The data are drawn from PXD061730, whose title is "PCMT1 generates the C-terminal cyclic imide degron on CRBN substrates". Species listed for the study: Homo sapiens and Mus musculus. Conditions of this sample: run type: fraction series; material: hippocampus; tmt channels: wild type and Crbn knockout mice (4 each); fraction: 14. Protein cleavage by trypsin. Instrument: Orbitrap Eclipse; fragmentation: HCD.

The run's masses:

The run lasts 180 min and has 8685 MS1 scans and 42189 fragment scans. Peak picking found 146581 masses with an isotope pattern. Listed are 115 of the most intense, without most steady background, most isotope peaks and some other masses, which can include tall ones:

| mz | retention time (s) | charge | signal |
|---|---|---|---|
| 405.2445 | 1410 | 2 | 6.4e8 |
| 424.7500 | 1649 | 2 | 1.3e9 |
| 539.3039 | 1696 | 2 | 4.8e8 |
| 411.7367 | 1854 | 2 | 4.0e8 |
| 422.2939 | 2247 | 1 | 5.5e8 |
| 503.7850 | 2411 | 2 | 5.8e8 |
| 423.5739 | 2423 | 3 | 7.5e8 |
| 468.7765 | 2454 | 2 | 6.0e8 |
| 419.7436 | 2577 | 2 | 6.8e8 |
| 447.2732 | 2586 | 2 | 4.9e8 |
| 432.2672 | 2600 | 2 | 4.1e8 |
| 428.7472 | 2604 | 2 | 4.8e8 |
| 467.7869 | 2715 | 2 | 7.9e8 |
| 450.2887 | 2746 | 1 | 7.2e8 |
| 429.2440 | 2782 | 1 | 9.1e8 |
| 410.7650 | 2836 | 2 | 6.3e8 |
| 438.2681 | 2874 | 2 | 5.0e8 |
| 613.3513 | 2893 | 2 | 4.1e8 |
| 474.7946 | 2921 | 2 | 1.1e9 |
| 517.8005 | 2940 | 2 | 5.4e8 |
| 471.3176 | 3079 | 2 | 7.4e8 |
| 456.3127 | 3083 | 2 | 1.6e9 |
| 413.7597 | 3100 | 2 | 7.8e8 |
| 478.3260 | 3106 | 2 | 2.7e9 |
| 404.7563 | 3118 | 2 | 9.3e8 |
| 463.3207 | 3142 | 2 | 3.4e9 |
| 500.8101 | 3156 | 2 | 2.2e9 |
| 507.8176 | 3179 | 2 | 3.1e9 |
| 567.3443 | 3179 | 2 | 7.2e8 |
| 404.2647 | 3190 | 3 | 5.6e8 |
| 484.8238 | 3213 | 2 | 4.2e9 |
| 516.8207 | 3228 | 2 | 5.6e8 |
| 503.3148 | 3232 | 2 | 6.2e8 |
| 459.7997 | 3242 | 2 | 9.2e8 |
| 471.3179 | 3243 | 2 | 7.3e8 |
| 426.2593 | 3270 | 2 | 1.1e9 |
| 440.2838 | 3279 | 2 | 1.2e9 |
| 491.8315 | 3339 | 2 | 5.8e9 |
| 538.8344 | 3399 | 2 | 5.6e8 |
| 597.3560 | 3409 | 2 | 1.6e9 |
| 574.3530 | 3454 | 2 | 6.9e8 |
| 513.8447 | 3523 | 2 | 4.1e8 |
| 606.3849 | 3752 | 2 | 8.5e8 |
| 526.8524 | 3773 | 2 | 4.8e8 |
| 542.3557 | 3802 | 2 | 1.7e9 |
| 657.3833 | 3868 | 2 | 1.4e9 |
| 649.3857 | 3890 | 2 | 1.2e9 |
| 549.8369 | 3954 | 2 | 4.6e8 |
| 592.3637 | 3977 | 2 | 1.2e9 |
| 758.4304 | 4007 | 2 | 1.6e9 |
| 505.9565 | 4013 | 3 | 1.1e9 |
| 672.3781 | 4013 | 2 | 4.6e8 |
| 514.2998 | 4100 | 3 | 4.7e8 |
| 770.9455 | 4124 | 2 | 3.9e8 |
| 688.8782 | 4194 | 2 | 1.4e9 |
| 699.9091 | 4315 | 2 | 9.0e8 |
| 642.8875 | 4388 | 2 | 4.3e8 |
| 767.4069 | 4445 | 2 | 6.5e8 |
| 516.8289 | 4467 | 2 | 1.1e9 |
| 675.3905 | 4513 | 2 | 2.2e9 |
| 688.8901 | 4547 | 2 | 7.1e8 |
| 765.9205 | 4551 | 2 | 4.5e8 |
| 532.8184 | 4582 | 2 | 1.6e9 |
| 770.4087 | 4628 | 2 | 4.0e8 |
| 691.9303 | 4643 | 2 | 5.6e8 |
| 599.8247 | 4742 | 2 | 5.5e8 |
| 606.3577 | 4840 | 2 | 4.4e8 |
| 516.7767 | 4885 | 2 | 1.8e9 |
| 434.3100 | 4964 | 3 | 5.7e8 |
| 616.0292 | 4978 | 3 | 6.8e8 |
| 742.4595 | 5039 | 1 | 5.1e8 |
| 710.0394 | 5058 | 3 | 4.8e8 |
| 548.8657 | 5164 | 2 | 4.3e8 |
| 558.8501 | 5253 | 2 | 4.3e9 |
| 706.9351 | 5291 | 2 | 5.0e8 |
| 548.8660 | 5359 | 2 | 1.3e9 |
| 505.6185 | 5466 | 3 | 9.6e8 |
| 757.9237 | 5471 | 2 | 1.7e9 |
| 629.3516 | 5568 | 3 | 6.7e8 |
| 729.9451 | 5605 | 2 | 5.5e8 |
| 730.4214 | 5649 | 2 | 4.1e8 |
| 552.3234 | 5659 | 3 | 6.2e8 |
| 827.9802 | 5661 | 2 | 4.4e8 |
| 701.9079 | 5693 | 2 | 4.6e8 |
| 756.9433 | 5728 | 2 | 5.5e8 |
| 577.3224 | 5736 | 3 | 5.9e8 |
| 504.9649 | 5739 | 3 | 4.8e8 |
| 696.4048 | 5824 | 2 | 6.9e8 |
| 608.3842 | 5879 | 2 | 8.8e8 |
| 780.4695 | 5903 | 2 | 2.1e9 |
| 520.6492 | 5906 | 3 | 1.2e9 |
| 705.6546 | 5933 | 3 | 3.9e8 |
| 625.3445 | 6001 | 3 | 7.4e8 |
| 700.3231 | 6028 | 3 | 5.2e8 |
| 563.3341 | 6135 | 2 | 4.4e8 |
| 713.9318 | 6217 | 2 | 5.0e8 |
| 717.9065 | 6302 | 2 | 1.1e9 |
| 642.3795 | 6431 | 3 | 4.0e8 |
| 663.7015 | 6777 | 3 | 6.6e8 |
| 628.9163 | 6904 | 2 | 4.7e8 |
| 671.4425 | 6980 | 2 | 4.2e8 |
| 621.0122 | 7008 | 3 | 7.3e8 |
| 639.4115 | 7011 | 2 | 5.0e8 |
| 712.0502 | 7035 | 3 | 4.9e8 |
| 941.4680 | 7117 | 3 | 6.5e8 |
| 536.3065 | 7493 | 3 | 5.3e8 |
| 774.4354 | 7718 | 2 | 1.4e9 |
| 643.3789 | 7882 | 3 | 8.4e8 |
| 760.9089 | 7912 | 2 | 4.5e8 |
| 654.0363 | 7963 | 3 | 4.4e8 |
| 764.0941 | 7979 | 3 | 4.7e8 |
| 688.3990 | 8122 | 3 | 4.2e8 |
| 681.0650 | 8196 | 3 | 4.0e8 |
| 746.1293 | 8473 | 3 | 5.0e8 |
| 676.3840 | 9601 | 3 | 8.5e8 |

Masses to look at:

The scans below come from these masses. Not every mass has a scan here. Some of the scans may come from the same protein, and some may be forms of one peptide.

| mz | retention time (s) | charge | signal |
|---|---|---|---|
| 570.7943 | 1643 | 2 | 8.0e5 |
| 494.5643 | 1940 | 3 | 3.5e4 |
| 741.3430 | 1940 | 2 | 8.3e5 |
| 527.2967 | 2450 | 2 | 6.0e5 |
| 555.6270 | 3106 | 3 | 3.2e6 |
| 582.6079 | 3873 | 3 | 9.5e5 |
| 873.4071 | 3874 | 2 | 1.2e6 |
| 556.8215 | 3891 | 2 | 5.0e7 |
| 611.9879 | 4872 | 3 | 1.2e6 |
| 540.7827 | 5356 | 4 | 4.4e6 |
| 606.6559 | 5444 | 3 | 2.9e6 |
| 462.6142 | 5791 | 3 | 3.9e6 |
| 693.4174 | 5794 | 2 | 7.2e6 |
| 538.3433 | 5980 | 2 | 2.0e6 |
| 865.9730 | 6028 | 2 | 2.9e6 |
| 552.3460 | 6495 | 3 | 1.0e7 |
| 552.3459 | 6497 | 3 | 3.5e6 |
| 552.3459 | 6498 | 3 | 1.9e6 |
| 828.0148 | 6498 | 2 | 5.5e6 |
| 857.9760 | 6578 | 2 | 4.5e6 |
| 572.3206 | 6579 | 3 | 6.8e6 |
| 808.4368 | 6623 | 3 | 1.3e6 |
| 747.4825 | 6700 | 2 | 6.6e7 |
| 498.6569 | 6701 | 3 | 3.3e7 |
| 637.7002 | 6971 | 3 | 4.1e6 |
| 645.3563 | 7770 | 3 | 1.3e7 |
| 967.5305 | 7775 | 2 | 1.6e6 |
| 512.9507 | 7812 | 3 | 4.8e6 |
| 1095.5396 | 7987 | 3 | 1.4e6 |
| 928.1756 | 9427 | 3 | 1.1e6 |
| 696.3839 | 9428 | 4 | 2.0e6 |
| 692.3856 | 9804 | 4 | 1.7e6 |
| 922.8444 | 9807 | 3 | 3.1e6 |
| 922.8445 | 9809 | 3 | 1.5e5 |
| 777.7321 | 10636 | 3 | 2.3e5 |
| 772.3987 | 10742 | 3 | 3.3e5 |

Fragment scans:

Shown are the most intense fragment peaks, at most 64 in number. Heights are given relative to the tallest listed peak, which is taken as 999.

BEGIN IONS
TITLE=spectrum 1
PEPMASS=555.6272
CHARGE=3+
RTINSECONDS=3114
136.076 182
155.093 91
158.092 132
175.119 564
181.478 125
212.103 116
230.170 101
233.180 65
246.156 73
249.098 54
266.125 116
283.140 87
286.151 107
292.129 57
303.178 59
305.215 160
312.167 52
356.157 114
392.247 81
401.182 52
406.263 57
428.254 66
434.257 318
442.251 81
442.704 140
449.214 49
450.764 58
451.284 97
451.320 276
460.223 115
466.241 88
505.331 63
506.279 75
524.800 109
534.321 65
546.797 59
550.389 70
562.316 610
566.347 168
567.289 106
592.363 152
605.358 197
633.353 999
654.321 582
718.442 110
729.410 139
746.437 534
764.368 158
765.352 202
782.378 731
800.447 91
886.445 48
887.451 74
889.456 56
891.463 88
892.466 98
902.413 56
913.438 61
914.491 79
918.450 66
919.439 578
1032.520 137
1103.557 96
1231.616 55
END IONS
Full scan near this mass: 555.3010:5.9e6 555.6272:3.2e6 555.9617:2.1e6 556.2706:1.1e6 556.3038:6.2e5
Peptide: [TMTpro]-EQALHQSTYQR
P(correct): 0.99
Protein: Solute carrier family 7 member 14 (Slc7a14, Q8BXR1)
Identified fragments:
b3 633.35
y6 782.38
b2 562.32
y5 654.32
y7 919.44
y1 175.12
b4 746.44
b1 434.26
y6-NH3 765.35
a3 605.36
Y immonium 136.08
cleaved tag 305.22
y6-H2O 764.37
b4-NH3 729.41
y8 1032.52
y1-NH3 158.09
int(HQ) 266.13
y7(2+) 460.22
a4 718.44
y2-NH3 286.15
y4 567.29
y9 1103.56
y3 466.24
b5(2+) 442.25
b6(2+) 506.28
a2 534.32
y2 303.18
a1 406.26
int(YQ) 292.13
y7-NH3 902.41
y10 1231.62
y3-NH3 449.21

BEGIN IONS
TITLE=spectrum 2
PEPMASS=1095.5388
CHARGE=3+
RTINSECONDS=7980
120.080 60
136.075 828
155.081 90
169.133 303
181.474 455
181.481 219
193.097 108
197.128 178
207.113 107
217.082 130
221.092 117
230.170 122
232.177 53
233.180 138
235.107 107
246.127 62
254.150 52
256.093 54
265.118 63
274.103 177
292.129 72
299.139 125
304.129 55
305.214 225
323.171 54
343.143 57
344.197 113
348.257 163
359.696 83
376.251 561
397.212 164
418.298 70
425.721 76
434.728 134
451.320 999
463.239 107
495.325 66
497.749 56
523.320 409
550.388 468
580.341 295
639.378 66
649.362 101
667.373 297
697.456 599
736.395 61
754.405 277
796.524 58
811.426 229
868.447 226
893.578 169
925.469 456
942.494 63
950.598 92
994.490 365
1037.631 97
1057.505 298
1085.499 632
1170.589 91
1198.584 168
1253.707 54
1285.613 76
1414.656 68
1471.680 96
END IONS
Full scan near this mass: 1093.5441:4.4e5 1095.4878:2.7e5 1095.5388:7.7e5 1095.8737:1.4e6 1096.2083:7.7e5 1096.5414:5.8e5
Peptide: [TMTpro]-AFGSSGGGC[Carbamidomethyl]ISEGYAYYTDSGPVFVK[TMTpro]
P(correct): 0.99
Protein: Fructosamine-3-kinase (Fn3k, Q9ER35)
Identified fragments:
y1 451.32
Y immonium 136.08
b9 1085.50
y3 697.46
b1 376.25
y2 550.39
b8 925.47
b2 523.32
int(PV-CO) 169.13
a9 1057.51
b4 667.37
b3 580.34
b5 754.41
b6 811.43
b7 868.45
cleaved tag 305.21
int(PV) 197.13
int(SEG) 274.10
y5 893.58
b10 1198.58
a1 348.26
int(SE) 217.08
int(GY) 221.09
int(PVF) 344.20
int(GY-CO) 193.10
int(YA-CO) 207.11
int(YA) 235.11
b4-H2O 649.36
y7 1037.63
b13 1471.68
y6 950.60
a10 1170.59
int(GP) 155.08
b11 1285.61
int(FGS) 292.13
b12 1414.66
a2 495.33
a4 639.38
int(YT) 265.12
b5-H2O 736.40
F immonium 120.08
y4 796.52
int(SEG-H2O) 256.09
y9 1253.71
int(GPV) 254.15

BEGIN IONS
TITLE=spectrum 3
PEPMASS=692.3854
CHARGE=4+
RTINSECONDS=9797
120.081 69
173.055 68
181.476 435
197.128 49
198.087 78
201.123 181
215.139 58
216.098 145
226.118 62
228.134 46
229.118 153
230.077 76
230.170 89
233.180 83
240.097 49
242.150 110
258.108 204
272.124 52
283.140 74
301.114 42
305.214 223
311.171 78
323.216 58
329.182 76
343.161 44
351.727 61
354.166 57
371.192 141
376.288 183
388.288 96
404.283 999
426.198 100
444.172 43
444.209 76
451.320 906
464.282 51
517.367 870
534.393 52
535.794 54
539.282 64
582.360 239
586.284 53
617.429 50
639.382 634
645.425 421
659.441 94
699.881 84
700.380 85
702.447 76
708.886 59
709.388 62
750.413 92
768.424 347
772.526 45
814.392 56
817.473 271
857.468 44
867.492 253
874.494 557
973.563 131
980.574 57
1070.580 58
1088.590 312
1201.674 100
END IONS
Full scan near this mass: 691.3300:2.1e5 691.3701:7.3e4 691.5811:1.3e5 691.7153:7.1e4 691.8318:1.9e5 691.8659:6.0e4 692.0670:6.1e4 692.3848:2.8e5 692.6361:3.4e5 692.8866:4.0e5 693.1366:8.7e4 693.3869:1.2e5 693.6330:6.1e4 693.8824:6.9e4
Peptide: [TMTpro]-VIQGDGVDINTLQEIVEGMK[TMTpro]
P(correct): 0.99
Protein: Nicotinamide phosphoribosyltransferase (Nampt, Q99KQ4)
Identified fragments:
b1 404.28
y1 451.32
b2 517.37
y3 639.38
b6 874.49
b3 645.43
y4 768.42
b8 1088.59
b5 817.47
y5 867.49
y2 582.36
cleaved tag 305.21
int(QE) 258.11
a1 376.29
int(DI-CO) 201.12
int(DI) 229.12
int(NT) 216.10
int(LQE) 371.19
b7 973.56
int(IQ) 242.15
b9 1201.67
y4-H2O 750.41
int(NT-H2O) 198.09
int(INT-H2O) 311.17
int(INT) 329.18
int(DINT) 444.21
b4 702.45
int(GDG) 230.08
int(GD) 173.06
b8-H2O 1070.58
int(TL) 215.14
y6 980.57
int(DGV) 272.12
a3 617.43
int(TL-H2O) 197.13
int(QE-H2O) 240.10
int(IN) 228.13
b6-NH3 857.47
int(DIN) 343.16
int(QGD) 301.11

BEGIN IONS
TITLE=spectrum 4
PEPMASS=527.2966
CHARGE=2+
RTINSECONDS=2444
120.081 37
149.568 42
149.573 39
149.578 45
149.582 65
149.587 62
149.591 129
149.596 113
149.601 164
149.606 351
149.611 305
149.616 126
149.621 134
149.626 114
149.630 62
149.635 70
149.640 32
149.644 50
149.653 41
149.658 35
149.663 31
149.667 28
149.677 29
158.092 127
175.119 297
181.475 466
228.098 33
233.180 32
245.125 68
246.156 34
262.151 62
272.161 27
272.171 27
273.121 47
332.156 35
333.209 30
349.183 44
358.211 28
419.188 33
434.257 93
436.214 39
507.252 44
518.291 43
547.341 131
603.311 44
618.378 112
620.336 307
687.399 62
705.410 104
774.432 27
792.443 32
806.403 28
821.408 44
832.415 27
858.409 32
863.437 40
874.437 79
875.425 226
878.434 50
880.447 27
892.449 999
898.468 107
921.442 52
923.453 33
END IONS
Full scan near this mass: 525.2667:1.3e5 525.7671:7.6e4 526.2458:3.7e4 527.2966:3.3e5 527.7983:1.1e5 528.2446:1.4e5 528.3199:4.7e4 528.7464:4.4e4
Peptide: [TMTpro]-ELASSSR
P(correct): 0.99
Protein: Histone acetyltransferase KAT6A (Kat6a, Q8BZ21)
Identified fragments:
y6 620.34
y1 175.12
b2 547.34
y1-NH3 158.09
b3 618.38
b4 705.41
b1 434.26
y2-NH3 245.13
b4-H2O 687.40
y2 262.15
y5 507.25
y6-NH3 603.31
y3 349.18
p-H2O(2+) 518.29
y4 436.21
y3-NH3 332.16
y4-NH3 419.19
b5 792.44
int(LAS) 272.16
b5-H2O 774.43

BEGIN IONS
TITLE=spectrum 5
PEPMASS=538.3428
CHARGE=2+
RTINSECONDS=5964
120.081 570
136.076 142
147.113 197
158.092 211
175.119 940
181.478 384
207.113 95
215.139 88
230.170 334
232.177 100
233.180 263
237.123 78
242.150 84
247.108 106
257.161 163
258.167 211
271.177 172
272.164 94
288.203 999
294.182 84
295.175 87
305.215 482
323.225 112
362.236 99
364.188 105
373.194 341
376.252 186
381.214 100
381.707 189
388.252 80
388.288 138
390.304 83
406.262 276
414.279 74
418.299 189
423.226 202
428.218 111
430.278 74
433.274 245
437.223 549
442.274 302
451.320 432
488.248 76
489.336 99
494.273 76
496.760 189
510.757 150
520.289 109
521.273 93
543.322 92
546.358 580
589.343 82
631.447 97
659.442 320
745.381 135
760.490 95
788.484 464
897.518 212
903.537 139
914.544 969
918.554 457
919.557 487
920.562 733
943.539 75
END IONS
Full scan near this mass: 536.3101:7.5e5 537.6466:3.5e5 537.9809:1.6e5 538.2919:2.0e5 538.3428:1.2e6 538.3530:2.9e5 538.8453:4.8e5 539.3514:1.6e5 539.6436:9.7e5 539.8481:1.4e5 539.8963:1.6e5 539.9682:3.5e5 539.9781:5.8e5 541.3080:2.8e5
Peptide: [TMTpro]-ALGLELR
P(correct): 0.95
Protein: Protocadherin alpha-C2 (PCDHAC2, Q9Y5I4, Homo sapiens) (or a close relative)
Identified fragments:
y2 288.20
y1 175.12
b3 546.36
cleaved tag 305.22
b5 788.48
b4 659.44
y1-NH3 158.09
b1 376.25
y2-NH3 271.18
b2 489.34
a4 631.45
a5 760.49
y5(2+) 294.18

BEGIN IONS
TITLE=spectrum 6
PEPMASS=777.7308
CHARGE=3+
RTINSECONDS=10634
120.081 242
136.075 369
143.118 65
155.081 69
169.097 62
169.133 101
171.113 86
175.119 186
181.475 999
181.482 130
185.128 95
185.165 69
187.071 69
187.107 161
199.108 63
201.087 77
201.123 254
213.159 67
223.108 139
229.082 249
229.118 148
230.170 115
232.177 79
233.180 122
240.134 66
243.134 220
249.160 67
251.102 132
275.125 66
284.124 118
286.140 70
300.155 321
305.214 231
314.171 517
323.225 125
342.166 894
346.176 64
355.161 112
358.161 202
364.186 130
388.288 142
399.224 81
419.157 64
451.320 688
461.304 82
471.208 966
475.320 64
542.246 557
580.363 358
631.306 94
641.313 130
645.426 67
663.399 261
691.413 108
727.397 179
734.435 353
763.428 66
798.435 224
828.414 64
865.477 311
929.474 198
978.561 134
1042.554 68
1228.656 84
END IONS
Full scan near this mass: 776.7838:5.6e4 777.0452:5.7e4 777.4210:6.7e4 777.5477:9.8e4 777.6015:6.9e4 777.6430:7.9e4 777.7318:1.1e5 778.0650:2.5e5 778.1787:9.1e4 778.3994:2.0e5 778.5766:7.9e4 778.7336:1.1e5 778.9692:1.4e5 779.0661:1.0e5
Peptide: [Acetyl]-ADLEAVLADVSYLMAM[Oxidation]EK[TMTpro]
P(correct): 0.99
Protein: Beta-adrenergic receptor kinase 1 (Grk2, Q99MK8) (or a close relative)
Identified fragments:
b4 471.21
b3 342.17
y1 451.32
b5 542.25
a3 314.17
Y immonium 136.08
y2 580.36
y4-CH4SO 734.44
int(EAV) 300.16
y5-CH4SO 865.48
y3-CH4SO 663.40
int(DL-CO) 201.12
b2 229.08
cleaved tag 305.21
y4 798.44
int(LE) 243.13
int(DLE) 358.16
y5 929.47
y3 727.40
int(VS) 187.11
int(DL) 229.12
int(SY-CO) 223.11
y6-CH4SO 978.56
int(SY) 251.10
b6 641.31
int(SYL) 364.19
int(LA) 185.13
int(AV) 171.11
y8-CH4SO 1228.66
int(VLAD) 399.22
a2 201.09
int(ADV) 286.14
int(VL-CO) 185.17
int(AD) 187.07
y6 1042.55
int(VL) 213.16
int(AV-CO) 143.12
int(SYL-H2O) 346.18
int(VS-H2O) 169.10

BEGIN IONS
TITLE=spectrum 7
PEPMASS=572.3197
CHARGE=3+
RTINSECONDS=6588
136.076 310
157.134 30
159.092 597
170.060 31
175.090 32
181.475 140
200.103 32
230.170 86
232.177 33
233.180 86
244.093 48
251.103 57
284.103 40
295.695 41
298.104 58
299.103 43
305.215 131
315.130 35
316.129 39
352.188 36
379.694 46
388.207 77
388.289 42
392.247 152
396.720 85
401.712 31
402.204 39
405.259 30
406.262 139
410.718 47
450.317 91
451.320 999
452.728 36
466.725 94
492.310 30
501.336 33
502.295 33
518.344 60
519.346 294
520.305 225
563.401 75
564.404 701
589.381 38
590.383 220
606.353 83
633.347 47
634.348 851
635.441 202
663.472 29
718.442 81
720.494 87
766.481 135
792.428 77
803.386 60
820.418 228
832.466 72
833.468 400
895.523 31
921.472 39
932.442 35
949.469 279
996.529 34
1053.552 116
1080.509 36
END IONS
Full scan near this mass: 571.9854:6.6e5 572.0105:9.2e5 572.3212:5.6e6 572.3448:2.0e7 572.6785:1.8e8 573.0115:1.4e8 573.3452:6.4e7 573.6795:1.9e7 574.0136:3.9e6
Peptide: [TMTpro]-SQNWEMAIK[TMTpro]
P(correct): 0.99
Protein: Peptidyl-prolyl cis-trans isomerase D (Ppid, Q9CR16)
Identified fragments:
y1 451.32
b3 634.35
y2 564.40
W immonium 159.09
b5 949.47
b2 520.31
y3 635.44
b1 392.25
y4 766.48
cleaved tag 305.22
a3 606.35
a5 921.47
int(WE) 316.13
b6 1080.51
b5-NH3 932.44
b2-H2O 502.30
y5 895.52
a2 492.31

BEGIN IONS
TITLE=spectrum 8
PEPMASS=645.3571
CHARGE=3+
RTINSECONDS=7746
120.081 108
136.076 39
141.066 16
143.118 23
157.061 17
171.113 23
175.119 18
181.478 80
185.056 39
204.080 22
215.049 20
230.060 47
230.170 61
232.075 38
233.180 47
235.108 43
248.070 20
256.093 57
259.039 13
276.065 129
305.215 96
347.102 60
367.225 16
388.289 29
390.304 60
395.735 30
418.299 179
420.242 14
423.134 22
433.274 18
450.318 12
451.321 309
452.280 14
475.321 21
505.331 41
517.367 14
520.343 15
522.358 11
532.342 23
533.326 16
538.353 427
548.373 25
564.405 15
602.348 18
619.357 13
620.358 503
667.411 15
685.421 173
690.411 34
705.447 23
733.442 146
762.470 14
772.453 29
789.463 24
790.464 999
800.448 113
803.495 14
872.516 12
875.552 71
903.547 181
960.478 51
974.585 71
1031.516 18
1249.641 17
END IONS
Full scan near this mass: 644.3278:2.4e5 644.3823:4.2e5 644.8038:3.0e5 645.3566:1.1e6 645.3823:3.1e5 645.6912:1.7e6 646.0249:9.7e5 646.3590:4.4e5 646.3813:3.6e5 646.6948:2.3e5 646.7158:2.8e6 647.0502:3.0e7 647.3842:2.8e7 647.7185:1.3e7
Peptide: [TMTpro]-ISDLGLAC[Carbamidomethyl]DFSK[TMTpro]
P(correct): 0.99
Protein: Beta-adrenergic receptor kinase 1 (Grk2, Q99MK8) (or a close relative)
Identified fragments:
b5 790.46
b3 620.36
y2 538.35
y1 451.32
b6 903.55
b1 418.30
y3 685.42
b4 733.44
int(C[Carbamidomethyl]D) 276.07
y4 800.45
F immonium 120.08
cleaved tag 305.22
a6 875.55
b7 974.59
a1 390.30
int(AC[Carbamidomethyl]D) 347.10
y5 960.48
int(FS) 235.11
b2 505.33
int(AC[Carbamidomethyl]) 232.08
b5-H2O 772.45
int(LG) 171.11
a4 705.45
int(LG-CO) 143.12
int(C[Carbamidomethyl]DF) 423.13
int(AC[Carbamidomethyl]-CO) 204.08
int(C[Carbamidomethyl]D-CO) 248.07
b3-H2O 602.35
y6 1031.52
b9 1249.64
y3-H2O 667.41
y2-H2O 520.34
a5 762.47

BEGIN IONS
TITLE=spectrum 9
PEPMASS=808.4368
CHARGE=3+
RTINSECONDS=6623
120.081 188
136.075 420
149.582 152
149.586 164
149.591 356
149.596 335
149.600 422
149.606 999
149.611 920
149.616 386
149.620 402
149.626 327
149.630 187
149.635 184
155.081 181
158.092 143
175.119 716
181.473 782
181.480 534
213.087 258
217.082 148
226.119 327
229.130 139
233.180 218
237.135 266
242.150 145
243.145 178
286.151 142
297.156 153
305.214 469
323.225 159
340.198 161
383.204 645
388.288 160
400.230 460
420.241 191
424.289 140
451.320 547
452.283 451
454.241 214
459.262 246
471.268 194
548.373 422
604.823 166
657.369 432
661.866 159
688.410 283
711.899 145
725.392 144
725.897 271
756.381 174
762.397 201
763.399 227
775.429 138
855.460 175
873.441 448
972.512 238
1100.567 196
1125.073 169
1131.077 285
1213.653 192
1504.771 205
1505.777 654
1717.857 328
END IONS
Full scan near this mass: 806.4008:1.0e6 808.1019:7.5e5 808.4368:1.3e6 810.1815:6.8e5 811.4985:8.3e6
Peptide: [TMTpro]-FPRPN[Deamidated]YQLQVSESVAPGAR with an M+2 precursor
P(correct): 0.90
Protein: Protocadherin alpha-C2 (PCDHAC2, Q9Y5I4, Homo sapiens)
Identified fragments:
y1 175.12
y14 iso1 1505.78
y4-NH3 383.20
cleaved tag 305.21
y4 400.23
b1 452.28
y9 873.44
y7 657.37
Y immonium 136.08
int(APG) 226.12
b3-NH3 688.41
b9(2+) iso1 725.90
b5(2+) 459.26
y10 972.51
y5-NH3 454.24
y14 1504.77
y11 1100.57
y5 471.27
y12 1213.65
F immonium 120.08
b7(2+) 604.82
int(APGA) 297.16
b9(2+) 725.39
y1-NH3 158.09
y3-NH3 286.15
a1 424.29
y2-NH3 229.13

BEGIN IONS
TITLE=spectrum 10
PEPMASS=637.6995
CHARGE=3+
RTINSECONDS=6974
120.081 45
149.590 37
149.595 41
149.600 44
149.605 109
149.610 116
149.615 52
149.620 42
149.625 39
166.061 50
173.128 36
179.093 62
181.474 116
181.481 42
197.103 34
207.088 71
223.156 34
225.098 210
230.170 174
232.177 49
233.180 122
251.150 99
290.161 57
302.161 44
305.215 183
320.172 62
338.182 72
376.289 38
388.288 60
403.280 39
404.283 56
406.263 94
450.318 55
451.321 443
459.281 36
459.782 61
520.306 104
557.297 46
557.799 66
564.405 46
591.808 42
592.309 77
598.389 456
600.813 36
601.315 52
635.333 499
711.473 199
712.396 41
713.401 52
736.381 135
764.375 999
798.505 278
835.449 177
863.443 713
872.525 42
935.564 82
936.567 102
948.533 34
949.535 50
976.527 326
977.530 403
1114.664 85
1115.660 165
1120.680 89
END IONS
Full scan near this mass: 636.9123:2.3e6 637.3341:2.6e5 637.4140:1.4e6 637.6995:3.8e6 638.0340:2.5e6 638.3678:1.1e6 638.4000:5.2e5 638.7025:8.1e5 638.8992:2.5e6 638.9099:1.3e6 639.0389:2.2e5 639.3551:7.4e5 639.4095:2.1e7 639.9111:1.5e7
Peptide: [TMTpro]-TNDEVIHSIFK[TMTpro]
P(correct): 0.99
Protein: Transportin-3 (Tnpo3, Q6P2B1)
Identified fragments:
b4 764.38
b5 863.44
b3 635.33
y2 598.39
y1 451.32
b6 iso1 977.53
b6 976.53
y4 798.51
int(HS) 225.10
y3 711.47
cleaved tag 305.22
a5 835.45
a4 736.38
b2 520.31
int(IH) 251.15
b1 406.26
y5 935.56
int(IHS) 338.18
int(HS-H2O) 207.09
int(IHS-H2O) 320.17
b8(2+) iso1 601.32
b7(2+) 557.30
F immonium 120.08
b8-H2O(2+) 591.81
y5-H2O(2+) 459.28
b8(2+) 600.81
a6 948.53
int(HS-CO) 197.10
int(IH-CO) 223.16

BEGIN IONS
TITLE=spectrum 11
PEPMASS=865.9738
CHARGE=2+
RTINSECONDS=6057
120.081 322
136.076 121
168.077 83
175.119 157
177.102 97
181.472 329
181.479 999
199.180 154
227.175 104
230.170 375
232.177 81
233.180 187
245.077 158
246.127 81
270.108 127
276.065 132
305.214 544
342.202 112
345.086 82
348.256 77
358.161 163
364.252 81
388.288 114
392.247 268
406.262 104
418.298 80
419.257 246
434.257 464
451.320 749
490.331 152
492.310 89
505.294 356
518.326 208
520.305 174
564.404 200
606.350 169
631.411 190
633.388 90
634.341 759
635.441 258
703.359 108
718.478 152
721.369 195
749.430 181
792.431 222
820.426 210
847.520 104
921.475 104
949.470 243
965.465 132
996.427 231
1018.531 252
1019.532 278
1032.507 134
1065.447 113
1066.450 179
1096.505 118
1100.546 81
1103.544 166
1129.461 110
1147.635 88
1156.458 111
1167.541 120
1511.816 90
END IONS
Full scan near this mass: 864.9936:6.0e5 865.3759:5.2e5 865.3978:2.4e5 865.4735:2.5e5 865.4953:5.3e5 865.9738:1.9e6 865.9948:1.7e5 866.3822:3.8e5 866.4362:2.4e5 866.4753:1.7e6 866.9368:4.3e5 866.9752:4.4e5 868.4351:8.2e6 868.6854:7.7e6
Against scan 7, the neutral mass is about 16.00 Da heavier. The peaks in common include that scan's b1, b2, b3, b5, y1, y2 and y3. Moved by the same mass: scan 7's b6 to 1096.51.
Peptide: [TMTpro]-SQNWEM[Oxidation]AIK[TMTpro]
P(correct): 0.75
Protein: Peptidyl-prolyl cis-trans isomerase D (Ppid, Q9CR16), if the peptide is right
Identified fragments:
b3 634.34
y1 451.32
cleaved tag 305.21
b1 392.25
y3 635.44
b5 949.47
a4 792.43
b4 820.43
y2 564.40
b2 520.31
a3 606.35
b7-CH4SO 1103.54
y4-CH4SO 718.48
b6-CH4SO 1032.51
b7 1167.54
b6 1096.51
y5-CH4SO 847.52
a5 921.48
a2 492.31
a1 364.25

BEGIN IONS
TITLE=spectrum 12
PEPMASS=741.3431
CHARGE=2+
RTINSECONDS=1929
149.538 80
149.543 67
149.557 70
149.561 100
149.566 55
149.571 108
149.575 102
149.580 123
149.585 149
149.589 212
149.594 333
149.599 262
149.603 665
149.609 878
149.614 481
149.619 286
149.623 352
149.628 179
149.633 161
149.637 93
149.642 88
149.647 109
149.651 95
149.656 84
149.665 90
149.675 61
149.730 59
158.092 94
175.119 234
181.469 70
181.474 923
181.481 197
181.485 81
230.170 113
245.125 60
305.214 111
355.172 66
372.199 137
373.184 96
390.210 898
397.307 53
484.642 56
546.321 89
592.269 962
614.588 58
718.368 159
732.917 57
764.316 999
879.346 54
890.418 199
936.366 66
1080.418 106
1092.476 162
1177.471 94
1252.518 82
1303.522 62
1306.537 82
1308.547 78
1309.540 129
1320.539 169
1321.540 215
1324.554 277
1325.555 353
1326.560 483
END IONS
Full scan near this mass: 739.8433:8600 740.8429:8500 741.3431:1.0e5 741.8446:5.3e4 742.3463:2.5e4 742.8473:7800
Peptide: [TMTpro]-PGSGDGDSDQSR
P(correct): 0.99
Protein: Voltage-dependent R-type calcium channel subunit alpha-1E (Cacna1e, Q61290)
Identified fragments:
y7 764.32
y5 592.27
y3 390.21
y1 175.12
b7 890.42
b9 1092.48
b5 718.37
y3-H2O 372.20
cleaved tag 305.21
y11 1080.42
y3-NH3 373.18
y1-NH3 158.09
b3 546.32
y9 936.37
y2-NH3 245.13
y8 879.35

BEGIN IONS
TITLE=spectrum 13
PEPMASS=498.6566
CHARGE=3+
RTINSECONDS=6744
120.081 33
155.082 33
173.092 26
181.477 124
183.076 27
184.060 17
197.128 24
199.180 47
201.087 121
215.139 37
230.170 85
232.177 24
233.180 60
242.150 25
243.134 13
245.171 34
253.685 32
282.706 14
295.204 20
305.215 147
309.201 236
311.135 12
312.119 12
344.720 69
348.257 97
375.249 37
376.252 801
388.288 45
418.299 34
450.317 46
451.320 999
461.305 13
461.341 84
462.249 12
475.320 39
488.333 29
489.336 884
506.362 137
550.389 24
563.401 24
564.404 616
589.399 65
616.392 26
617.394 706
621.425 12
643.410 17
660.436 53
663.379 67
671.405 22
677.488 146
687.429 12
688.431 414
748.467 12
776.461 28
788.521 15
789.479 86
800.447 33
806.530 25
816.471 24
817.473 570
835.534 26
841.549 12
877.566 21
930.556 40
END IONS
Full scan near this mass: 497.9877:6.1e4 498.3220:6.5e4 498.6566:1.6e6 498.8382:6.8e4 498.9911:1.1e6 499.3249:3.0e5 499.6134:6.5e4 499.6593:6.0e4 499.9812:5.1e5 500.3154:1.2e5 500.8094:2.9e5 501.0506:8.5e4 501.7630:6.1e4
Peptide: [TMTpro]-AIQAELLK[TMTpro]
P(correct): 0.99
Protein: Peptidyl-prolyl cis-trans isomerase D (Ppid, Q9CR16)
Identified fragments:
y1 451.32
b2 489.34
b1 376.25
b3 617.39
y2 564.40
b5 817.47
b4 688.43
cleaved tag 305.22
y3 677.49
int(AE) 201.09
a1 348.26
a5 789.48
a2 461.34
a3 589.40
a4 660.44
b6 930.56
int(EL-CO) 215.14
b5-NH3 800.45
int(AE-H2O) 183.08
int(AE-CO) 173.09
int(IQ) 242.15
y4 806.53
b4-NH3 671.41
y5 877.57
y4-H2O 788.52
y2(2+) 282.71
int(EL) 243.13

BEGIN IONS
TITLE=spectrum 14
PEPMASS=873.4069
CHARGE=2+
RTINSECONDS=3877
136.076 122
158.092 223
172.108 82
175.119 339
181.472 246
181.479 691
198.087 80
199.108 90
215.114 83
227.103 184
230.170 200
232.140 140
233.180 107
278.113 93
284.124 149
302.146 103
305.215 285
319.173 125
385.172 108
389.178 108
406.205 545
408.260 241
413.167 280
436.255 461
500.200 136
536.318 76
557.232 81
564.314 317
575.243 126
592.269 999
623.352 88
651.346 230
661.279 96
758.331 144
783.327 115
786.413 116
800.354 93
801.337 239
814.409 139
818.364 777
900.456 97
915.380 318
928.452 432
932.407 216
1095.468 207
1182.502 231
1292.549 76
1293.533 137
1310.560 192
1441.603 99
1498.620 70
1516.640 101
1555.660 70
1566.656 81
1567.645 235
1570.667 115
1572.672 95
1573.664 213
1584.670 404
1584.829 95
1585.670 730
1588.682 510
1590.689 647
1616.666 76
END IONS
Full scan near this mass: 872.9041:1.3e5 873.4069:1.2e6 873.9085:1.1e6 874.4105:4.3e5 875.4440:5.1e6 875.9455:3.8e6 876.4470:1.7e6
Peptide: [TMTpro]-MQSYNPEGESSGR
P(correct): 0.99
Protein: DNA-directed RNA polymerase II subunit GRINL1A (Polr2m, Q6P6I6)
Identified fragments:
y6 592.27
y8 818.36
y4 406.21
b1 436.26
b5 928.45
y1 175.12
y9-NH3 915.38
b2 564.31
cleaved tag 305.22
int(PEGE) 413.17
a1 408.26
y8-NH3 801.34
y11 1182.50
b3 651.35
y1-NH3 158.09
y9 932.41
y10 1095.47
y12 1310.56
int(PE) 227.10
int(PEG) 284.12
y2 232.14
b4 814.41
y12-NH3 1293.53
int(PEGES) 500.20
y6-NH3 575.24
y3 319.17
Y immonium 136.08
a4 786.41
y4-NH3 389.18
y3-NH3 302.15
a5 900.46
int(YN) 278.11
y8-H2O 800.35
int(PE-CO) 199.11
a3 623.35
y2-NH3 215.11
y12-H2O 1292.55
a2 536.32

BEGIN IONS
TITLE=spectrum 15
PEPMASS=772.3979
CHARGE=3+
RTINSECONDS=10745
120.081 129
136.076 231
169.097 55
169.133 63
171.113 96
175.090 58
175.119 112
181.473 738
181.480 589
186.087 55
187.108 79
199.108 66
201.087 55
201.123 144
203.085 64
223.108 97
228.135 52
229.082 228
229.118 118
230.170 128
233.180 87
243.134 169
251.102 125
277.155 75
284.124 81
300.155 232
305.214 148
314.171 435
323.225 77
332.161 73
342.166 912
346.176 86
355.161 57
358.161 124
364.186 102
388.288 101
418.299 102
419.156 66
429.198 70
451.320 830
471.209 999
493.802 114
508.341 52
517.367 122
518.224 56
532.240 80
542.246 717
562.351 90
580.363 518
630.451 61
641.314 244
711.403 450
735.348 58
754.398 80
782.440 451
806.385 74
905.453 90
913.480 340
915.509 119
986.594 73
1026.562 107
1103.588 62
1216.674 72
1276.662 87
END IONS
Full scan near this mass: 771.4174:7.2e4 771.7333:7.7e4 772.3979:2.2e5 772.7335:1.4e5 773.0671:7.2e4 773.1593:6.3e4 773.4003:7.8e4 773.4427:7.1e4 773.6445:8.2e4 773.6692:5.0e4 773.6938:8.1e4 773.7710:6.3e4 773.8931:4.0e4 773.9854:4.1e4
Relative to scan 6, the neutral mass is about 16.00 Da lighter. Recurring here: that scan's b2, b3, b4, b5, b6, y1 and y2. Shifted by that mass: that scan's y3 to 711.40, y4 to 782.44, y5 to 913.48, y6 to 1026.56.
Peptide: [Acetyl]-ADLEAVLADVSYLMAMEK[TMTpro]
P(correct): 0.99
Protein: Beta-adrenergic receptor kinase 1 (Grk2, Q99MK8) (or a close relative)
Identified fragments:
b4 471.21
b3 342.17
y1 451.32
b5 542.25
y2 580.36
y4 782.44
y3 711.40
a3 314.17
y5 913.48
b6 641.31
int(EAV) 300.16
Y immonium 136.08
b2 229.08
int(LE) 243.13
cleaved tag 305.21
int(DL-CO) 201.12
int(SY) 251.10
int(DLE) 358.16
int(DL) 229.12
y6 1026.56
int(SYL) 364.19
int(SY-CO) 223.11
int(AV) 171.11
y2-H2O 562.35
y8 1276.66
int(SYL-H2O) 346.18
b7 754.40
int(VS) 187.11
int(YL) 277.16
int(DLEA) 429.20
int(MA) 203.09
int(MA-CO) 175.09
int(VS-H2O) 169.10
a2 201.09

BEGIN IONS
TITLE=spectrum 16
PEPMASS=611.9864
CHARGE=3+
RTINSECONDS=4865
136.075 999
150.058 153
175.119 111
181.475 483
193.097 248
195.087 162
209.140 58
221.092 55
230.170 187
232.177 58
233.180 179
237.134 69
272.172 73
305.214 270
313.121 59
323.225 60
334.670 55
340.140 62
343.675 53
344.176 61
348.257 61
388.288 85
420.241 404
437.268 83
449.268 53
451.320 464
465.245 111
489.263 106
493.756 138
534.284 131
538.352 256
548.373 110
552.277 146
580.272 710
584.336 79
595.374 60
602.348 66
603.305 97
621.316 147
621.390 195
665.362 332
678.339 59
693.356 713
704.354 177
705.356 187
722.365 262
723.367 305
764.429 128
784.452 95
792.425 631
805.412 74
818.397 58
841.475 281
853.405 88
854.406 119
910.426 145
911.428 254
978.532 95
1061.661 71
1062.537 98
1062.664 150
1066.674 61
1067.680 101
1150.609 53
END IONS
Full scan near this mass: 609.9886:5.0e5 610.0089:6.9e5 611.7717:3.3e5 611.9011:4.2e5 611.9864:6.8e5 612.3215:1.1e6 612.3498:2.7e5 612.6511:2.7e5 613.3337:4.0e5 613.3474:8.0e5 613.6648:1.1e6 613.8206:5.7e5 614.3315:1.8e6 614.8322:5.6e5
Peptide: [TMTpro]-DC[Carbamidomethyl]IVHGYM[Oxidation]SK[TMTpro]
P(correct): 0.99
Protein: Beta-adrenergic receptor kinase 1 (Grk2, Q99MK8)
Identified fragments:
Y immonium 136.08
b3 693.36
b2 580.27
b4 792.43
y1 451.32
b1 420.24
a3 665.36
y5-CH4SO 841.48
cleaved tag 305.21
y2 538.35
int(GY-CO) 193.10
y3-CH4SO 621.39
int(HG) 195.09
a2 552.28
b6(2+) 493.76
a4 764.43
b5(2+) 465.25
y4-CH4SO 784.45
y6-CH4SO 978.53
int(VH) 237.13
int(VH-CO) 209.14
int(GY) 221.09

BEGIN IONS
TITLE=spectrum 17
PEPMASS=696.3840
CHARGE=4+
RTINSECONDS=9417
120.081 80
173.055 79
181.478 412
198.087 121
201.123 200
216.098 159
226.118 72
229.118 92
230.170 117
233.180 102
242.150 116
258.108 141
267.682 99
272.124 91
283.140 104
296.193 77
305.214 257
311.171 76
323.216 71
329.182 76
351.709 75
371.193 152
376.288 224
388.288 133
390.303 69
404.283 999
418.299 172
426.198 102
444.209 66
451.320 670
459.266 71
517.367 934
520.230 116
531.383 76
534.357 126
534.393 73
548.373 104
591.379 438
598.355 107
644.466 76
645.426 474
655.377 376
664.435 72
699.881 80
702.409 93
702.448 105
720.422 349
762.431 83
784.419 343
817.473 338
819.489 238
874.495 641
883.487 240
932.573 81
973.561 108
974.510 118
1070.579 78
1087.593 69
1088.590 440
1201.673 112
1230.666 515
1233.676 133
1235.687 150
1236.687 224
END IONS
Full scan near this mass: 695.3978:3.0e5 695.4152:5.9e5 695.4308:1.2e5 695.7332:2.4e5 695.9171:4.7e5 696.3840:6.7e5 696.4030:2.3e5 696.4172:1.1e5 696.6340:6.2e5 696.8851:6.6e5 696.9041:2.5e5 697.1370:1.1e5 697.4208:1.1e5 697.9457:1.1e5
Relative to scan 3, this peptide measures about 15.99 Da heavier. The peaks in common include scan 3's b3, b4, b5, b6, b7, b8, b9 and y1. Shifted by that mass: that scan's y2 to 598.36, y3 to 655.38, y4 to 784.42, y5 to 883.49.
Peptide: [TMTpro]-VIQGDGVDINTLQEIVEGM[Oxidation]K[TMTpro]
P(correct): 0.99
Protein: Nicotinamide phosphoribosyltransferase (Nampt, Q99KQ4)
Identified fragments:
b1 404.28
b2 517.37
y1 451.32
b6 874.50
b3 645.43
b8 1088.59
y3-CH4SO 591.38
y3 655.38
y4-CH4SO 720.42
y4 784.42
b5 817.47
cleaved tag 305.21
y5 883.49
y5-CH4SO 819.49
a1 376.29
int(DI-CO) 201.12
int(NT) 216.10
int(LQE) 371.19
int(QE) 258.11
y2-CH4SO 534.36
int(NT-H2O) 198.09
int(IQ) 242.15
b9 1201.67
b7 973.56
y2 598.36
b4 702.45
int(DI) 229.12
int(DGV) 272.12
y6-CH4SO 932.57
int(GD) 173.06
b8-H2O 1070.58
int(INT) 329.18
int(INT-H2O) 311.17
int(DINT) 444.21

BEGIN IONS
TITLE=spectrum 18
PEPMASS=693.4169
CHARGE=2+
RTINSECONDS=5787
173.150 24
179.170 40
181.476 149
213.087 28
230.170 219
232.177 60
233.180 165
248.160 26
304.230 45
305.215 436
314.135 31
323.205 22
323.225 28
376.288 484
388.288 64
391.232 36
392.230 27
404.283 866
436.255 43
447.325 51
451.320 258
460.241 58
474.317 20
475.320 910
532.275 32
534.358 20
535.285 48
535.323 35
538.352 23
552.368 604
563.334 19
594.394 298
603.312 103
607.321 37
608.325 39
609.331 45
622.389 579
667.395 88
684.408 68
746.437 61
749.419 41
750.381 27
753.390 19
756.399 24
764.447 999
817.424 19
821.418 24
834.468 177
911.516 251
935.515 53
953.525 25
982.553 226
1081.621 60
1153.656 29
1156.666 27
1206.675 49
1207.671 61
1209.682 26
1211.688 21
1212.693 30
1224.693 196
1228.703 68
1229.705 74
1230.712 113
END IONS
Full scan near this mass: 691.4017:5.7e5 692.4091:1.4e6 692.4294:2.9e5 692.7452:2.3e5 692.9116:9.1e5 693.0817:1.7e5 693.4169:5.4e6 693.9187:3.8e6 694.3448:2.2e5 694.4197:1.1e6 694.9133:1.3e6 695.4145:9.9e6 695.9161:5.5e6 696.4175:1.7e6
Peptide: [TMTpro]-VAFPDTK[TMTpro]
P(correct): 0.99
Protein: Alpha/beta hydrolase domain-containing protein 17B (Abhd17b, Q7M759) (or a close relative)
Identified fragments:
y4 764.45
b2 475.32
b1 404.28
y2 552.37
b3 622.39
a1 376.29
cleaved tag 305.22
a3 594.39
y1 451.32
y5 911.52
y6 982.55
b5 834.47
y3 667.40
p-H2O(2+) 684.41
y4-H2O 746.44
b6 935.52
a2 447.33
int(PDT) 314.14
int(PD) 213.09
y2-H2O 534.36

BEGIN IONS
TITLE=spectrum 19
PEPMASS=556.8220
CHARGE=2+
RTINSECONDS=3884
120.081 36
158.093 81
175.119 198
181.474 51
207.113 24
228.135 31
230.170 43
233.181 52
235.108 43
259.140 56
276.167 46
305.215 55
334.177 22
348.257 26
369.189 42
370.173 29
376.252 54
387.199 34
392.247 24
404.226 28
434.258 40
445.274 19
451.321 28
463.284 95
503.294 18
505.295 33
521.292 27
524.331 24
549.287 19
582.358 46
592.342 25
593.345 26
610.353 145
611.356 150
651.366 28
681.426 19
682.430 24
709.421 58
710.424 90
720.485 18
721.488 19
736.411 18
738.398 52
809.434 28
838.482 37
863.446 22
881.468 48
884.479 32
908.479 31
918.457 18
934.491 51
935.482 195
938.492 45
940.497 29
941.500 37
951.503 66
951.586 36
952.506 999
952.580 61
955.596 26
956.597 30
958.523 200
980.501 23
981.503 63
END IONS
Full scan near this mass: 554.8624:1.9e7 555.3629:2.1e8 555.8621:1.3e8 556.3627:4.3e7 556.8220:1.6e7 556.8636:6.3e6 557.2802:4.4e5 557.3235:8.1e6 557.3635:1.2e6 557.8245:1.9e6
Peptide: [TMTpro]-ASFVQTR
P(correct): 0.99
Protein: Phosphatidylinositol-3-phosphatase SAC1 (Sacm1l, Q9EP69)
Identified fragments:
y1 175.12
b3 610.35
b2 463.28
y1-NH3 158.09
b4 709.42
y2-NH3 259.14
cleaved tag 305.22
b1 376.25
y2 276.17
a3 582.36
F immonium 120.08
y3-NH3 387.20
y3 404.23
a1 348.26
b3-H2O 592.34
int(SFV) 334.18
a4 681.43
b2-H2O 445.27
y4 503.29

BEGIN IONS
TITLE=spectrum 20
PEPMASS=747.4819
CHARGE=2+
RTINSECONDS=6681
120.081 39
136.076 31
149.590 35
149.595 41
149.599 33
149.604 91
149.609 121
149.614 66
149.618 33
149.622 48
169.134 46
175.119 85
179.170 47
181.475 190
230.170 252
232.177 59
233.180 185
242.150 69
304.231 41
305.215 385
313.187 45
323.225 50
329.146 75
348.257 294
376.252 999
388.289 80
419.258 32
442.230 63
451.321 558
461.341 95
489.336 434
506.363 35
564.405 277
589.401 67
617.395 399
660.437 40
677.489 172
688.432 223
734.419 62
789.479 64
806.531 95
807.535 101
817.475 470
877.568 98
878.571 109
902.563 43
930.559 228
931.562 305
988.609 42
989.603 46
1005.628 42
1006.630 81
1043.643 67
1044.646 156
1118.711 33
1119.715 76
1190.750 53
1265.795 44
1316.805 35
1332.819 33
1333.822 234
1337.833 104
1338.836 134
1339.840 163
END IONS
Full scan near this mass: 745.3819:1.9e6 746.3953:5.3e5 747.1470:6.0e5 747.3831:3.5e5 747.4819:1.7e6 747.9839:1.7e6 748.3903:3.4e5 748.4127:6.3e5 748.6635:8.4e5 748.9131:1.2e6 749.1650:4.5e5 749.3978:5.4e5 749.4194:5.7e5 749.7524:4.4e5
Same neutral mass as scan 13, at another charge. The peaks in common include scan 13's b4, b5, b6, y1, y2, y3, y4 and y5.
Peptide: [TMTpro]-AIQAELLK[TMTpro]
P(correct): 0.99
Protein: Peptidyl-prolyl cis-trans isomerase D (Ppid, Q9CR16)
Identified fragments:
b1 376.25
y1 451.32
b5 817.48
b2 489.34
b3 617.40
cleaved tag 305.22
a1 348.26
y2 564.41
b6 930.56
b4 688.43
y3 677.49
y5 iso1 878.57
y5 877.57
y4 806.53
a2 461.34
int(QAE) 329.15
int(IQ) 242.15
a3 589.40
b7 1043.64
a5 789.48
int(IQAE) 442.23
int(IQA) 313.19
a6 902.56
y6 1005.63
y6-NH3 988.61
a4 660.44
y7 1118.71

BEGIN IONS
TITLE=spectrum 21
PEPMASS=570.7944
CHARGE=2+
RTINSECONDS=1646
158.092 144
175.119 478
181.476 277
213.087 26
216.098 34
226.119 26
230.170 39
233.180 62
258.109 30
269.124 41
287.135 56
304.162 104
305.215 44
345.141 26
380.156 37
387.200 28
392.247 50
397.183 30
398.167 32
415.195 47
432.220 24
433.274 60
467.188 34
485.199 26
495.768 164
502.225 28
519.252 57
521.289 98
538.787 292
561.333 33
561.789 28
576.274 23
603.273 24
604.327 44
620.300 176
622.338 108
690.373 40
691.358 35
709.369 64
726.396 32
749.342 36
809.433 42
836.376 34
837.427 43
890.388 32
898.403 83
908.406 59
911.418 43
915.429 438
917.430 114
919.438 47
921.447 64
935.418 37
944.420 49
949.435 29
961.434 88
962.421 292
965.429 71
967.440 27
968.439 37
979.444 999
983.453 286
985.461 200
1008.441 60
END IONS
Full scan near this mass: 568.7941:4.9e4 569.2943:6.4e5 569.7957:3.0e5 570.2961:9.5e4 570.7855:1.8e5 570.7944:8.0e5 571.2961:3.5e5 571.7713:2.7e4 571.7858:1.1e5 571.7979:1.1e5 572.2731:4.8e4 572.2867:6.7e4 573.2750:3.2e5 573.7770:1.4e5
Peptide: [TMTpro]-SETSQER
P(correct): 0.99
Protein: Histone acetyltransferase KAT6A (Kat6a, Q8BZ21)
Identified fragments:
y1 175.12
y5 620.30
y1-NH3 158.09
b3 622.34
y2 304.16
b2 521.29
b4 709.37
y4 519.25
y2-NH3 287.14
b1 392.25
y3-NH3 415.20
cleaved tag 305.22
b3-H2O 604.33
b5 837.43
a5 809.43
y6 749.34
b4-H2O 691.36
y4-NH3 502.23
p-H2O(2+) 561.79
int(SQE) 345.14
y5-NH3 603.27
y3 432.22

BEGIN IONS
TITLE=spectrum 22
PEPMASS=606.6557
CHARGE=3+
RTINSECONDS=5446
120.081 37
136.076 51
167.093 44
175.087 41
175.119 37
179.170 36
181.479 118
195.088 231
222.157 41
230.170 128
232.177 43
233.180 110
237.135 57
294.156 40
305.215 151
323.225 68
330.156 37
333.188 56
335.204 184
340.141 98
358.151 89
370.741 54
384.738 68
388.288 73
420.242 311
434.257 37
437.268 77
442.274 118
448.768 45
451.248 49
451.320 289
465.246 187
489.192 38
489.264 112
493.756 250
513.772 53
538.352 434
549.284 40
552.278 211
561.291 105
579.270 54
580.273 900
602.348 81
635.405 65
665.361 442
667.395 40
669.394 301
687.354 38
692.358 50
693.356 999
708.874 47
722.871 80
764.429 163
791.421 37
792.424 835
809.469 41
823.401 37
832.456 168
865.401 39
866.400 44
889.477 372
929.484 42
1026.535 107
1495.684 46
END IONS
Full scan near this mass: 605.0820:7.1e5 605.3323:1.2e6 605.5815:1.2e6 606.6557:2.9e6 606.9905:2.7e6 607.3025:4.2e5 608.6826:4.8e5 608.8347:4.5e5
Against scan 16, this peptide measures about 15.99 Da lighter. Recurring here: scan 16's b1, b2, b3, b4, b5(2+), b6(2+), y1 and y2.
Peptide: [TMTpro]-DC[Carbamidomethyl]IVHGYMSK[TMTpro]
P(correct): 0.99
Protein: Beta-adrenergic receptor kinase 1 (Grk2, Q99MK8)
Identified fragments:
b3 693.36
b2 580.27
b4 792.42
a3 665.36
y2 538.35
y5 889.48
b1 420.24
y3 669.39
y1 451.32
b6(2+) 493.76
int(HG) 195.09
a2 552.28
b5(2+) 465.25
y3(2+) 335.20
y4 832.46
a4 764.43
cleaved tag 305.22
y6 1026.54
int(HGY) 358.15
int(VH) 237.14
y6(2+) 513.77
Y immonium 136.08
int(HG-CO) 167.09
b5 929.48
int(VHG) 294.16
int(HGYM) 489.19

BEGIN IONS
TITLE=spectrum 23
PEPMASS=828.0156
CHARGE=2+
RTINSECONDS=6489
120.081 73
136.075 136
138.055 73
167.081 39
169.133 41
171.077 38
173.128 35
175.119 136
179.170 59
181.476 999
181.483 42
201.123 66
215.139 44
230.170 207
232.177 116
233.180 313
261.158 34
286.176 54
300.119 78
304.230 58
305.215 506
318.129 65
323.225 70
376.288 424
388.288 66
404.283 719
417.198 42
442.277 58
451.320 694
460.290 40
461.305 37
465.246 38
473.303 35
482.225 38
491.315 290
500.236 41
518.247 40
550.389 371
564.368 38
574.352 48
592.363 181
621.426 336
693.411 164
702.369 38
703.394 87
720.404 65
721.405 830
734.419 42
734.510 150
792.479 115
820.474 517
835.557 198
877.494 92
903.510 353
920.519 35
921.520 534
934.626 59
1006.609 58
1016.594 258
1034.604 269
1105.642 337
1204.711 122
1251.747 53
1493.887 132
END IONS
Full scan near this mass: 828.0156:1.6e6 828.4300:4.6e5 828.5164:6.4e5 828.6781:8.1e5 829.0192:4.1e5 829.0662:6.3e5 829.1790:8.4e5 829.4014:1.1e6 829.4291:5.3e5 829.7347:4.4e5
Peptide: [TMTpro]-VSTEVTLAVK[TMTpro]
P(correct): 0.99
Protein: Phosphatidylinositol-3-phosphatase SAC1 (Sacm1l, Q9EP69)
Identified fragments:
b4 721.41
b1 404.28
y1 451.32
b6 921.52
b5 820.47
cleaved tag 305.22
a1 376.29
y2 550.39
b6-H2O 903.51
b8 1105.64
y3 621.43
b2 491.32
b7 1034.60
b7-H2O 1016.59
y5 835.56
b3 592.36
a4 693.41
y4 734.51
b9 1204.71
a5 792.48
b4-H2O 703.39
int(STE-H2O) 300.12
int(VT) 201.12
int(STE) 318.13
y6 934.63
a7 1006.61
int(TLA) 286.18
y9 1251.75
b3-H2O 574.35
int(TL) 215.14
int(STEV) 417.20
a3 564.37
b2-H2O 473.30
int(VT-CO) 173.13

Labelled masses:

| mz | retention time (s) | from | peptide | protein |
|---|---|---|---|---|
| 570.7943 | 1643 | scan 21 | [TMTpro]-SETSQER | Kat6a |
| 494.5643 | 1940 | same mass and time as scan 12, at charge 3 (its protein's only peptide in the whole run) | [TMTpro]-PGSGDGDSDQSR | Cacna1e (rests on one peptide) |
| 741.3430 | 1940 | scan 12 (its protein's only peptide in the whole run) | [TMTpro]-PGSGDGDSDQSR | Cacna1e (rests on one peptide) |
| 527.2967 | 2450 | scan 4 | [TMTpro]-ELASSSR | Kat6a |
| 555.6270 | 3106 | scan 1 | [TMTpro]-EQALHQSTYQR | Slc7a14 |
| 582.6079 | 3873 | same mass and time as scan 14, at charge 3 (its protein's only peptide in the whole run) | [TMTpro]-MQSYNPEGESSGR | Polr2m (rests on one peptide) |
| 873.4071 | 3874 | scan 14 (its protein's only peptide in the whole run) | [TMTpro]-MQSYNPEGESSGR | Polr2m (rests on one peptide) |
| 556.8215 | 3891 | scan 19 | [TMTpro]-ASFVQTR | Sacm1l |
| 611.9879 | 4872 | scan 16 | [TMTpro]-DC[Carbamidomethyl]IVHGYM[Oxidation]SK[TMTpro] | Grk2 |
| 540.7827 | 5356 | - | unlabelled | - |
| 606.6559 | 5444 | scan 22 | [TMTpro]-DC[Carbamidomethyl]IVHGYMSK[TMTpro] | Grk2 |
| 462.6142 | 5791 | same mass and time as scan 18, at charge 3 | [TMTpro]-VAFPDTK[TMTpro] | Abhd17b (or a close relative) |
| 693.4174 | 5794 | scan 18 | [TMTpro]-VAFPDTK[TMTpro] | Abhd17b (or a close relative) |
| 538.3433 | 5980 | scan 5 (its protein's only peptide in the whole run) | [TMTpro]-ALGLELR | PCDHAC2 (or a close relative) (rests on one peptide) |
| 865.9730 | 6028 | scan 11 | [TMTpro]-SQNWEM[Oxidation]AIK[TMTpro] (uncertain) | Ppid, if the peptide is right |
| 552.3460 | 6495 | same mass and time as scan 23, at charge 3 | [TMTpro]-VSTEVTLAVK[TMTpro] | Sacm1l |
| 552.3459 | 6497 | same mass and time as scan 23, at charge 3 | [TMTpro]-VSTEVTLAVK[TMTpro] | Sacm1l |
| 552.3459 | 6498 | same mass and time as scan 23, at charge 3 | [TMTpro]-VSTEVTLAVK[TMTpro] | Sacm1l |
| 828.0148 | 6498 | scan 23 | [TMTpro]-VSTEVTLAVK[TMTpro] | Sacm1l |
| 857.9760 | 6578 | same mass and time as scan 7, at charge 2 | [TMTpro]-SQNWEMAIK[TMTpro] | Ppid |
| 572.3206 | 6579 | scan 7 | [TMTpro]-SQNWEMAIK[TMTpro] | Ppid |
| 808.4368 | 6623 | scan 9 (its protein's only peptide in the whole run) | [TMTpro]-FPRPN[Deamidated]YQLQVSESVAPGAR with an M+2 precursor | PCDHAC2 (rests on one peptide) |
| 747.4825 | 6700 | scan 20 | [TMTpro]-AIQAELLK[TMTpro] | Ppid |
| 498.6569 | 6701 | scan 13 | [TMTpro]-AIQAELLK[TMTpro] | Ppid |
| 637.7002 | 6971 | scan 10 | [TMTpro]-TNDEVIHSIFK[TMTpro] | Tnpo3 |
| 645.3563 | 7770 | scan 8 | [TMTpro]-ISDLGLAC[Carbamidomethyl]DFSK[TMTpro] | Grk2 (or a close relative) |
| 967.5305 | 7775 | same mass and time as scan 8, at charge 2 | [TMTpro]-ISDLGLAC[Carbamidomethyl]DFSK[TMTpro] | Grk2 (or a close relative) |
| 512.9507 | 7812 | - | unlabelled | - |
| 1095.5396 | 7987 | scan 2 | [TMTpro]-AFGSSGGGC[Carbamidomethyl]ISEGYAYYTDSGPVFVK[TMTpro] | Fn3k |
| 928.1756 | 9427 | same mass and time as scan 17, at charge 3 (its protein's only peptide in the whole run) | [TMTpro]-VIQGDGVDINTLQEIVEGM[Oxidation]K[TMTpro] | Nampt (rests on one peptide) |
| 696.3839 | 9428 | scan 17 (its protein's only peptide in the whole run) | [TMTpro]-VIQGDGVDINTLQEIVEGM[Oxidation]K[TMTpro] | Nampt (rests on one peptide) |
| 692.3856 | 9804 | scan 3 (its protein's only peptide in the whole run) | [TMTpro]-VIQGDGVDINTLQEIVEGMK[TMTpro] | Nampt (rests on one peptide) |
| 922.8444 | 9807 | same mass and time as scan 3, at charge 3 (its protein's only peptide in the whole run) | [TMTpro]-VIQGDGVDINTLQEIVEGMK[TMTpro] | Nampt (rests on one peptide) |
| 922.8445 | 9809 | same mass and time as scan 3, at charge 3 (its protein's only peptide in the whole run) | [TMTpro]-VIQGDGVDINTLQEIVEGMK[TMTpro] | Nampt (rests on one peptide) |
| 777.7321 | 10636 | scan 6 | [Acetyl]-ADLEAVLADVSYLMAM[Oxidation]EK[TMTpro] | Grk2 (or a close relative) |
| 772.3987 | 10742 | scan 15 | [Acetyl]-ADLEAVLADVSYLMAMEK[TMTpro] | Grk2 (or a close relative) |

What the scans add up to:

- Scans 4 and 21: 2 peptides of Histone acetyltransferase KAT6A (Kat6a, Q8BZ21). These scans cover residues 841-847 and 908-914 of its 2003 residues.
- Scans 5 and 9: 2 peptides of Protocadherin alpha-C2 (PCDHAC2, Q9Y5I4, Homo sapiens). These scans cover residues 64-70 and 148-166 of its 1007 residues. 1 of the peptides could also come from a close relative.
- Scans 6, 8, 15, 16 and 22: 3 peptides of Beta-adrenergic receptor kinase 1 (Grk2, Q99MK8). These scans cover residues 2-19, 333-344 and 558-567 of its 689 residues. 2 of the peptides could also come from a close relative.
- Scans 7, 13 and 20: 2 peptides of Peptidyl-prolyl cis-trans isomerase D (Ppid, Q9CR16). These scans cover residues 236-244 and 342-349 of its 370 residues. Scan 11 may belong here too.
- Scans 19 and 23: 2 peptides of Phosphatidylinositol-3-phosphatase SAC1 (Sacm1l, Q9EP69). These scans cover residues 36-45 and 251-257 of its 587 residues.